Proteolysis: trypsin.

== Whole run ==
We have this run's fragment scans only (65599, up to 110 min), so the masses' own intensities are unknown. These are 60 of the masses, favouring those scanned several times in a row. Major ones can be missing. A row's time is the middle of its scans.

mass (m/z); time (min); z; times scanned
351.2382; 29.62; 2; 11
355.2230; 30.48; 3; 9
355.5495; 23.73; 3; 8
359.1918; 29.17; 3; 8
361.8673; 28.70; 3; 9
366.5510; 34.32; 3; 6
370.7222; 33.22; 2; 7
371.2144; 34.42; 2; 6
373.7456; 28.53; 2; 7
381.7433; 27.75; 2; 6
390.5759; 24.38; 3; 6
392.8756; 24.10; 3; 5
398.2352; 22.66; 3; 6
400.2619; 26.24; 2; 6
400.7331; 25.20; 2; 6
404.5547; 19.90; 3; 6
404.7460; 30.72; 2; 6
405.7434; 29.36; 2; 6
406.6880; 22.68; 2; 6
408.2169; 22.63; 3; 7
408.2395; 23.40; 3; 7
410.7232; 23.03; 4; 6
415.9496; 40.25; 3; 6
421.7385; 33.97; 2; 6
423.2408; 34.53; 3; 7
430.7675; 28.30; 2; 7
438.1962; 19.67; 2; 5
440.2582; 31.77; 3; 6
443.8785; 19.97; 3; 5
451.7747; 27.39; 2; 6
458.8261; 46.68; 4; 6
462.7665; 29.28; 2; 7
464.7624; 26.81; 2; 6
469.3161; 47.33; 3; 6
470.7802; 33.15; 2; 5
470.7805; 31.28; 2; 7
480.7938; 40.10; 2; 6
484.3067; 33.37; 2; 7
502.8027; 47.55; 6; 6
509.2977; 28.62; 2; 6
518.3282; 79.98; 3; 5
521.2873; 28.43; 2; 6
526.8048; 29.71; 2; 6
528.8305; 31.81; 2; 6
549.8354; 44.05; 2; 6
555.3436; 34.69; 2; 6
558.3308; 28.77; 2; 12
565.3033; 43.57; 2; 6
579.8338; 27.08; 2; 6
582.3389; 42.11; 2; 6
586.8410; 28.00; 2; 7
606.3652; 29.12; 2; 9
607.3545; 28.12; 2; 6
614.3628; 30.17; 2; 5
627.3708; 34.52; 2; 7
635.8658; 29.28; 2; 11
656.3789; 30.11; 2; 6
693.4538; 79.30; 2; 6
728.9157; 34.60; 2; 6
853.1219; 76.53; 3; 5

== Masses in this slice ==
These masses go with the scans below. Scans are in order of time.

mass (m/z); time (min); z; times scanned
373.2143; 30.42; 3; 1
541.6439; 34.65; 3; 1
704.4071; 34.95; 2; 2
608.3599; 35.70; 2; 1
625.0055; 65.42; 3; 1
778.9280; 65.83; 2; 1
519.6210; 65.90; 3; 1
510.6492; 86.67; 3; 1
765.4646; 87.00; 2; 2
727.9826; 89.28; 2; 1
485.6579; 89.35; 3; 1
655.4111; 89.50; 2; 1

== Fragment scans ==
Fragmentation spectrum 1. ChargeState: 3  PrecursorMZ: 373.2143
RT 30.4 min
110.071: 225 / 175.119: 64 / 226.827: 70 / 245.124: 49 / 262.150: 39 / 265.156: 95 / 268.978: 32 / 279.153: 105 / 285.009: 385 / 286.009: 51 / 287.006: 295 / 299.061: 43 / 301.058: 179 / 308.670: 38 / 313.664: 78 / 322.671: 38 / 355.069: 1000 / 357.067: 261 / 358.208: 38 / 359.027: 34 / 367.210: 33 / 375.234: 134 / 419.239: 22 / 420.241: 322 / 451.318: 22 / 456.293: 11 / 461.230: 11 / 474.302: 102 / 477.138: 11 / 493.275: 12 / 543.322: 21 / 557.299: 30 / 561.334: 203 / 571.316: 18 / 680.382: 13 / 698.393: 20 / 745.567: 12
Fragment annotation:
* 175.12 = y1
* 262.15 = y2
* 375.23 = y3
* 474.30 = y4
* 561.33 = y5
* 698.39 = y6
* 420.24 = b1
* 557.30 = b2
* 279.15 = b2++
* 322.67 = b3++
* 245.12 = y2-NH3
* 358.21 = y3-NH3
* 456.29 = y4-H2O
* 543.32 = y5-H2O
* 680.38 = y6-H2O
* 313.66 = b3-H2O++
* 367.21 = p-H2O+++
* 110.07 = imm(H)
Proposed sequence: [+304.2071]-DHSVLSR
How sure: 0.99
Also possible: none

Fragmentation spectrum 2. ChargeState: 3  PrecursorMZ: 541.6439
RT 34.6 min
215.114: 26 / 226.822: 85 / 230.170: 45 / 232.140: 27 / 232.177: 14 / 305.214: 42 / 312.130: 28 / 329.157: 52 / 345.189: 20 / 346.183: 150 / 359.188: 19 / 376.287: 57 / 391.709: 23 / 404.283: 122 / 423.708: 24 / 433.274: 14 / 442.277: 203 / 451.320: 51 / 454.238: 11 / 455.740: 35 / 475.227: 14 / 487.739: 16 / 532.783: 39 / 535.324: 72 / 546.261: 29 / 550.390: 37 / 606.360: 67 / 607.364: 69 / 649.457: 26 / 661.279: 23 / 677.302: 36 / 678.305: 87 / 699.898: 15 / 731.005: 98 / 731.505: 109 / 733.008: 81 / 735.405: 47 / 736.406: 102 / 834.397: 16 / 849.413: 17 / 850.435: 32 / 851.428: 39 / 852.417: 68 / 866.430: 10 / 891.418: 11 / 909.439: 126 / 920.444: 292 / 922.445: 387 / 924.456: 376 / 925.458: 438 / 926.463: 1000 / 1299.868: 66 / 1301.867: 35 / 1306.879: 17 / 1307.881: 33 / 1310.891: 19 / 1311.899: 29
Fragment annotation:
* 451.32 = y1
* 550.39 = y2
* 649.46 = y3
* 433.27 = b1
* 359.19 = b3++
* 423.71 = b4++
* 487.74 = b5++
* 305.21 = tag ion
Proposed sequence: [+304.2071]-QM[+15.9949]HEQVVK[+304.2071]
How sure: 0.90
Also possible: none

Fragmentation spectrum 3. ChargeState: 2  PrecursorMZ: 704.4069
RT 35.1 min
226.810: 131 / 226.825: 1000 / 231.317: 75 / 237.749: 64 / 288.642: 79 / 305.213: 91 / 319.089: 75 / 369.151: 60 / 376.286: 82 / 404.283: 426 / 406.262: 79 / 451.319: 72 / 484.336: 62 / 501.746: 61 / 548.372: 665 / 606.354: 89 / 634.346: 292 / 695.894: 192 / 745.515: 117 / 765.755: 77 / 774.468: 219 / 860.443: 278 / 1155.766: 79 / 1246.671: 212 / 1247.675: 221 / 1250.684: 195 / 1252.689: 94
Fragment annotation:
* 451.32 = y1
* 548.37 = y2
* 774.47 = y4
* 406.26 = b1
* 634.35 = b3
* 860.44 = b5
* 606.35 = a3
* 695.89 = p-NH3++
* 305.21 = tag ion
Proposed sequence: [+304.2071]-TNNPEPK[+304.2071]
How sure: 0.90
Also possible: none

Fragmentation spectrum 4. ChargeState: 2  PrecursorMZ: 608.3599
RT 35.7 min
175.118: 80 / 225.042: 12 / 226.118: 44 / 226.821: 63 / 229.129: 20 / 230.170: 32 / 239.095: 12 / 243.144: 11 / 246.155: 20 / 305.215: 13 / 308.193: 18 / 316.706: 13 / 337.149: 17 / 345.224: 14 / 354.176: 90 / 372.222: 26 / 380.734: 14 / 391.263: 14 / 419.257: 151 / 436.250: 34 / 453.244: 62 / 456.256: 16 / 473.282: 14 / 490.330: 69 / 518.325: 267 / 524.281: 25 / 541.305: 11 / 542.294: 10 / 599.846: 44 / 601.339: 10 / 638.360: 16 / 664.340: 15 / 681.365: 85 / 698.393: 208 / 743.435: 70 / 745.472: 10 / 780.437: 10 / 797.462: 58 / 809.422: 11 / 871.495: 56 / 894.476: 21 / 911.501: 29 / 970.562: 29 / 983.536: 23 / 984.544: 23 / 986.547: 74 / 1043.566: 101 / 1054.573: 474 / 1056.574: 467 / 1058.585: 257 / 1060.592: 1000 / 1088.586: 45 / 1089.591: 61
Fragment annotation:
* 175.12 = y1
* 246.16 = y2
* 345.22 = y3
* 473.28 = y4
* 601.34 = y5
* 698.39 = y6
* 797.46 = y7
* 419.26 = b1
* 518.33 = b2
* 743.44 = b4
* 871.50 = b5
* 970.56 = b6
* 229.13 = y2-NH3
* 456.26 = y4-NH3
* 681.37 = y6-NH3
* 780.44 = y7-NH3
* 391.26 = a1
* 490.33 = a2
* 599.85 = p-NH3++
* 354.18 = int(PQQ)
* 453.24 = int(VPQQ)
* 524.28 = int(PQQVA)
* 305.22 = tag ion
Proposed sequence: [+304.2071]-NVPQQVAR
How sure: 0.99
Also possible: none

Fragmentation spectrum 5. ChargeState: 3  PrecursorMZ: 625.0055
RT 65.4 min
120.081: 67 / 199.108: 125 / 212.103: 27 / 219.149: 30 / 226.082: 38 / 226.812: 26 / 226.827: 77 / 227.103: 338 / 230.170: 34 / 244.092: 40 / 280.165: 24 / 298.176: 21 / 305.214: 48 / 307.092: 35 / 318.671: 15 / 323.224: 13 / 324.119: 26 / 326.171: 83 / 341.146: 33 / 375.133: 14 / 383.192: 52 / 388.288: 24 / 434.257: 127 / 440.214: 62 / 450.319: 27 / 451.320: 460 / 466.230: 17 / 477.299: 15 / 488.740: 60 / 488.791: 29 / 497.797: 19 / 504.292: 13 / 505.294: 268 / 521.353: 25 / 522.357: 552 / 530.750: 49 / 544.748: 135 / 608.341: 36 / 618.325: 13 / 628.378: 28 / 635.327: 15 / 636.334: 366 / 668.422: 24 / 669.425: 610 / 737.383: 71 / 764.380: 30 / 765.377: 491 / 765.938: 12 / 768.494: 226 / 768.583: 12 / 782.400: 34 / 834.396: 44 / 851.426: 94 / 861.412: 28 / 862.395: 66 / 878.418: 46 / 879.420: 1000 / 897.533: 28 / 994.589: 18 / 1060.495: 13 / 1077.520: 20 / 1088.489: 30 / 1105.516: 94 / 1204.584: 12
Fragment annotation:
* 451.32 = y1
* 522.36 = y2
* 669.43 = y3
* 768.49 = y4
* 897.53 = y5
* 994.59 = y6
* 497.80 = y6++
* 434.26 = b1
* 505.29 = b2
* 636.33 = b3
* 765.38 = b4
* 879.42 = b5
* 1105.52 = b7
* 1204.58 = b8
* 488.79 = y6-H2O++
* 618.33 = b3-H2O
* 861.41 = b5-H2O
* 862.40 = b5-NH3
* 1088.49 = b7-NH3
* 477.30 = a2
* 608.34 = a3
* 737.38 = a4
* 851.43 = a5
* 1077.52 = a7
* 199.11 = int(PE-CO)
* 212.10 = int(NP)
* 226.08 = int(EN-H2O)
* 227.10 = int(PE)
* 244.09 = int(EN)
* 326.17 = int(PEV)
* 341.15 = int(ENP)
* 375.13 = int(MEN)
* 440.21 = int(NPEV)
* 120.08 = imm(F)
* 305.21 = tag ion
Proposed sequence: [+304.2071]-EAMENPEVFAK[+304.2071]
How sure: 0.99
Also possible: none

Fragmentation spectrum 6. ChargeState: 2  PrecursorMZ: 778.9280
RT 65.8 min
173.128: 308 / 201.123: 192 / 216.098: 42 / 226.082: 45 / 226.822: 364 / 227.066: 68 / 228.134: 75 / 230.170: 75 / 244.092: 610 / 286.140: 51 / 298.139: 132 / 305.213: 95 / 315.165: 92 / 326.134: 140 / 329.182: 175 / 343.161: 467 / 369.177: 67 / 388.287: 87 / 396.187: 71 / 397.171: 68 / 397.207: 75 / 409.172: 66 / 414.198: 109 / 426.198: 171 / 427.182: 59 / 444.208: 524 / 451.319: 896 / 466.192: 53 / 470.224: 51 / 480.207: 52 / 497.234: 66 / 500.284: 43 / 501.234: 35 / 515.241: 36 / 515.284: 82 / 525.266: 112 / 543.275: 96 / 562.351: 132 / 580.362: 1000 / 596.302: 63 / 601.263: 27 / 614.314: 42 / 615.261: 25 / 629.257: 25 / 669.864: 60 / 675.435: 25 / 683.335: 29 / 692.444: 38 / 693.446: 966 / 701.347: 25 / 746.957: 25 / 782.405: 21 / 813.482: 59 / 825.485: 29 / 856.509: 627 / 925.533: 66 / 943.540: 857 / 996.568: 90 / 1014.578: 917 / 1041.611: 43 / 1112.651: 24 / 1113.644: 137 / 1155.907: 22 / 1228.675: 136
Fragment annotation:
* 451.32 = y1
* 580.36 = y2
* 693.45 = y3
* 856.51 = y4
* 943.54 = y5
* 1014.58 = y6
* 1113.64 = y7
* 1228.68 = y8
* 201.12 = b2
* 329.18 = b3
* 444.21 = b4
* 543.28 = b5
* 614.31 = b6
* 701.35 = b7
* 562.35 = y2-H2O
* 675.44 = y3-H2O
* 925.53 = y5-H2O
* 996.57 = y6-H2O
* 669.86 = y9-H2O++
* 426.20 = b4-H2O
* 427.18 = b4-NH3
* 525.27 = b5-H2O
* 596.30 = b6-H2O
* 683.34 = b7-H2O
* 173.13 = a2
* 515.28 = a5
* 216.10 = int(QD-CO)
* 228.13 = int(VQ)
* 244.09 = int(QD)
* 286.14 = int(DVA)
* 343.16 = int(VQD)
* 414.20 = int(QDVA)
* 305.21 = tag ion
Proposed sequence: TVQDVASYLEK[+304.2071]
How sure: 0.99
Also possible: none

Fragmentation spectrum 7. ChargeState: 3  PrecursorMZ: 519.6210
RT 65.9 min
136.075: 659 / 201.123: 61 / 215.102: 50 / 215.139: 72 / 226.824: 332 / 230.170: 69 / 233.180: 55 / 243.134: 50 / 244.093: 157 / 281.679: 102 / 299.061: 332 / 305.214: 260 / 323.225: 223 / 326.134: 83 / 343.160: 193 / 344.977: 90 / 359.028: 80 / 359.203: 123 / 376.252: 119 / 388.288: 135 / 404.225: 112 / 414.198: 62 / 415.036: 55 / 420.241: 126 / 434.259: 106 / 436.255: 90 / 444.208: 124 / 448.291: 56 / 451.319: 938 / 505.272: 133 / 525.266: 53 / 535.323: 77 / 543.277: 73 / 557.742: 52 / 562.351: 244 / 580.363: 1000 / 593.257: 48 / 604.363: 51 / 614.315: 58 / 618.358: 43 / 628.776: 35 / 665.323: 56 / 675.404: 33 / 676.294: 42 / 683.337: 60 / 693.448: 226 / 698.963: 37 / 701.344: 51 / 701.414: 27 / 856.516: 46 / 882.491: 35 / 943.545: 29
Same neutral mass as scan 6, at another charge and at about the same time. Shared peaks include that scan's b5, b6, b7, y1, y2, y3, y4 and y5.
Fragment annotation:
* 451.32 = y1
* 580.36 = y2
* 693.45 = y3
* 856.52 = y4
* 943.55 = y5
* 201.12 = b2
* 444.21 = b4
* 543.28 = b5
* 614.32 = b6
* 701.34 = b7
* 562.35 = y2-H2O
* 281.68 = y2-H2O++
* 420.24 = y4-NH3++
* 525.27 = b5-H2O
* 683.34 = b7-H2O
* 215.10 = int(DV)
* 215.14 = int(LE-CO)
* 243.13 = int(LE)
* 244.09 = int(QD)
* 343.16 = int(VQD)
* 414.20 = int(QDVA)
* 136.08 = imm(Y)
* 305.21 = tag ion
Proposed sequence: TVQDVASYLEK[+304.2071]
How sure: 0.99
Also possible: none

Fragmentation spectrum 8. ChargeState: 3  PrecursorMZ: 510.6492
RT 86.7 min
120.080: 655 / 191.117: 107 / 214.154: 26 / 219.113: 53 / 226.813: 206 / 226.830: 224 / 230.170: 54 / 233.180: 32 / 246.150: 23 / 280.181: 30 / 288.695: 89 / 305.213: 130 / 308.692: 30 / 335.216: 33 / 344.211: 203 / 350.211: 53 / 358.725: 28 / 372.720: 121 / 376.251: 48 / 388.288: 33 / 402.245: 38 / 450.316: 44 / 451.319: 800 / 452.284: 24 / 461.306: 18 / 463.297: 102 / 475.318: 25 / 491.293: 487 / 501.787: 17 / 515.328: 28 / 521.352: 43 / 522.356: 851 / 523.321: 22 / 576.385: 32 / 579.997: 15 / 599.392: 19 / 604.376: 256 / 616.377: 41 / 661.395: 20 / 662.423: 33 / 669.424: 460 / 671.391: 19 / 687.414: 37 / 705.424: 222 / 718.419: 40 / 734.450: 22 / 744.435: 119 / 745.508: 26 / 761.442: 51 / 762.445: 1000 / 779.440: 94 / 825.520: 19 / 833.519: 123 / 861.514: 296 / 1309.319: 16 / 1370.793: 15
Fragment annotation:
* 451.32 = y1
* 522.36 = y2
* 669.42 = y3
* 335.22 = y3++
* 825.52 = y5
* 491.29 = b1
* 604.38 = b2
* 705.42 = b3
* 762.45 = b4
* 861.51 = b5
* 687.41 = b3-H2O
* 744.44 = b4-H2O
* 463.30 = a1
* 576.39 = a2
* 734.45 = a4
* 833.52 = a5
* 191.12 = int(FA-CO)
* 219.11 = int(FA)
* 120.08 = imm(F)
* 305.21 = tag ion
Proposed sequence: [+304.2071]-WLTGVFAK[+304.2071]
How sure: 0.99
Also possible: none

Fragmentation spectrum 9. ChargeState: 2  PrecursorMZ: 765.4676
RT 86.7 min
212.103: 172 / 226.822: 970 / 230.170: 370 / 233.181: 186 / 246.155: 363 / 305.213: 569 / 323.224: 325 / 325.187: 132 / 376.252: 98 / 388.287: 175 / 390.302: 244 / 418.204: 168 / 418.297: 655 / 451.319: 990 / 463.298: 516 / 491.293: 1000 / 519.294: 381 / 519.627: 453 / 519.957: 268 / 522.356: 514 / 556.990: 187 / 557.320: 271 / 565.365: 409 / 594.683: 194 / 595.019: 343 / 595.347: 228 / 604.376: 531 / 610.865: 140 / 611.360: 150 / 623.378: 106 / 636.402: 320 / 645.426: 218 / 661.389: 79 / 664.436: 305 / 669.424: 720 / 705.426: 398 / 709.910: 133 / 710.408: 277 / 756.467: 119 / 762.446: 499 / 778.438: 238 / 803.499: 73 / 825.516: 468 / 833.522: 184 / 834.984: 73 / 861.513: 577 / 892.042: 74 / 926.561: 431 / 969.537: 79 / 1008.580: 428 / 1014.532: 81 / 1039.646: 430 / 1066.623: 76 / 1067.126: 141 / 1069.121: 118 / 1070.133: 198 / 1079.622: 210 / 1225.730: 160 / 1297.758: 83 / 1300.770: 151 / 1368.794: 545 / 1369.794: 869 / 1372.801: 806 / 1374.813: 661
Same neutral mass as scan 8, in a different charge state and at about the same time. Shared peaks include that scan's b2, b3, b4, b5, y1, y2, y3 and y5.
Fragment annotation:
* 451.32 = y1
* 522.36 = y2
* 669.42 = y3
* 825.52 = y5
* 926.56 = y6
* 1039.65 = y7
* 491.29 = b1
* 604.38 = b2
* 705.43 = b3
* 762.45 = b4
* 861.51 = b5
* 1008.58 = b6
* 1079.62 = b7
* 463.30 = a1
* 833.52 = a5
* 756.47 = p-H2O++
* 305.21 = tag ion
Proposed sequence: [+304.2071]-WLTGVFAK[+304.2071]
How sure: 0.99
Also possible: none

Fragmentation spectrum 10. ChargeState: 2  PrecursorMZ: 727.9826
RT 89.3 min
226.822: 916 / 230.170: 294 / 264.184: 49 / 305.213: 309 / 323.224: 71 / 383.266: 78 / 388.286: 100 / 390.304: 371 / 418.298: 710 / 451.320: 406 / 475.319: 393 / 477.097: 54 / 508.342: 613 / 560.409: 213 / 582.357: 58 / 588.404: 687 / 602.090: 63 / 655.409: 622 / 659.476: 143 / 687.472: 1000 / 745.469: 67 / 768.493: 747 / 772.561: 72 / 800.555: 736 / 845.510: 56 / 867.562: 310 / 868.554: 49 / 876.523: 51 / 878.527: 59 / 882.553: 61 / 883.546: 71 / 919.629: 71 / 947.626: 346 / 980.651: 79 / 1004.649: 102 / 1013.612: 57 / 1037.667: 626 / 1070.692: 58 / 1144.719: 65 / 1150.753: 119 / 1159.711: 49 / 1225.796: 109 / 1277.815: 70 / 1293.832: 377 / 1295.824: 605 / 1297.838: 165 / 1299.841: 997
Fragment annotation:
* 451.32 = y1
* 508.34 = y2
* 655.41 = y3
* 768.49 = y4
* 867.56 = y5
* 980.65 = y6
* 1037.67 = y7
* 418.30 = b1
* 475.32 = b2
* 588.40 = b3
* 687.47 = b4
* 800.56 = b5
* 947.63 = b6
* 1004.65 = b7
* 390.30 = a1
* 560.41 = a3
* 659.48 = a4
* 772.56 = a5
* 919.63 = a6
* 383.27 = int(GLVL)
* 305.21 = tag ion
Proposed sequence: [+304.2071]-IGLVLFGK[+304.2071]
How sure: 0.99
Also possible: none

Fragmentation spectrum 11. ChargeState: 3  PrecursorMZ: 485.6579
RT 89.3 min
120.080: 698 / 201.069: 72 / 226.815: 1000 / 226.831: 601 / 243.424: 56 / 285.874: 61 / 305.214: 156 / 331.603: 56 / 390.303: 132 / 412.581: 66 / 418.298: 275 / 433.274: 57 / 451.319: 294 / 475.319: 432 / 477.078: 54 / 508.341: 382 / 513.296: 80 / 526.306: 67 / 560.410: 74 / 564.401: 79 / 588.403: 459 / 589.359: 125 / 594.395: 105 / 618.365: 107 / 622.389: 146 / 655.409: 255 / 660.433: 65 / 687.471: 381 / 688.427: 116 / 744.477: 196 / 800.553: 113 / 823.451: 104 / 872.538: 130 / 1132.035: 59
Same neutral mass as scan 10, at another charge and at about the same time. The peaks in common include scan 10's b1, b2, b3, b4, b5, y1, y2 and y3.
Fragment annotation:
* 451.32 = y1
* 508.34 = y2
* 655.41 = y3
* 418.30 = b1
* 475.32 = b2
* 588.40 = b3
* 687.47 = b4
* 800.55 = b5
* 390.30 = a1
* 560.41 = a3
* 120.08 = imm(F)
* 305.21 = tag ion
Proposed sequence: [+304.2071]-IGLVLFGK[+304.2071]
How sure: 0.99
Also possible: none

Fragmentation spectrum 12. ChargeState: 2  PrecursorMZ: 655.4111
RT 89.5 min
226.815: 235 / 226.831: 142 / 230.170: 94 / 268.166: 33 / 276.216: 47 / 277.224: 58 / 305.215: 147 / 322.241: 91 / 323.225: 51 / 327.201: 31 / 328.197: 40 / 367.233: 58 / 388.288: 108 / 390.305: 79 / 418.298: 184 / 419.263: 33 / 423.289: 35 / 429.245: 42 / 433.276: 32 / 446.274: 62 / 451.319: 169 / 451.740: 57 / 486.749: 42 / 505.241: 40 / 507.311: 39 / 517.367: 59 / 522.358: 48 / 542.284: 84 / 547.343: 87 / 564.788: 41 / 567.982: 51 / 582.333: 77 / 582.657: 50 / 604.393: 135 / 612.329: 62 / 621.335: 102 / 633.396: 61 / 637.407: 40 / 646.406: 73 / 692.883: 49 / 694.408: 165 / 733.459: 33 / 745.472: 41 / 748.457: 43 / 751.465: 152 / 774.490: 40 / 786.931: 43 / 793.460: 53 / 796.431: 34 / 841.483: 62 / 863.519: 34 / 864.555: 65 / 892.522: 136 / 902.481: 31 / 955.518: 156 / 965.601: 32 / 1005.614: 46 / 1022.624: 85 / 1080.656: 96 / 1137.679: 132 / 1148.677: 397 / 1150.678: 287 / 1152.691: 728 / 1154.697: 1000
Fragment annotation:
* 446.27 = y4
* 793.46 = y7
* 892.52 = y8
* 418.30 = b1
* 517.37 = b2
* 604.39 = b3
* 751.47 = b4
* 864.56 = b5
* 965.60 = b6
* 1022.62 = b7
* 328.20 = y3-NH3
* 429.25 = y4-NH3
* 733.46 = b4-H2O
* 390.31 = a1
* 646.41 = p-H2O++
* 305.22 = tag ion
Proposed sequence: [+304.2071]-LVSFITGLR
How sure: 0.99
Also possible: none

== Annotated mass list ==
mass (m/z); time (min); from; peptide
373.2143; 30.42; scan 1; [+304.2071]-DHSVLSR
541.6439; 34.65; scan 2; [+304.2071]-QM[+15.9949]HEQVVK[+304.2071]
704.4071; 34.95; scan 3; [+304.2071]-TNNPEPK[+304.2071]
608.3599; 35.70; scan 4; [+304.2071]-NVPQQVAR
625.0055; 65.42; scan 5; [+304.2071]-EAMENPEVFAK[+304.2071]
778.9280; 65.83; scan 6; TVQDVASYLEK[+304.2071]
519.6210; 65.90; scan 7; TVQDVASYLEK[+304.2071]
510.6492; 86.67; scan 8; [+304.2071]-WLTGVFAK[+304.2071]
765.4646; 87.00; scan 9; [+304.2071]-WLTGVFAK[+304.2071]
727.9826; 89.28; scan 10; [+304.2071]-IGLVLFGK[+304.2071]
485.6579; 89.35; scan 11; [+304.2071]-IGLVLFGK[+304.2071]
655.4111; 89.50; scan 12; [+304.2071]-LVSFITGLR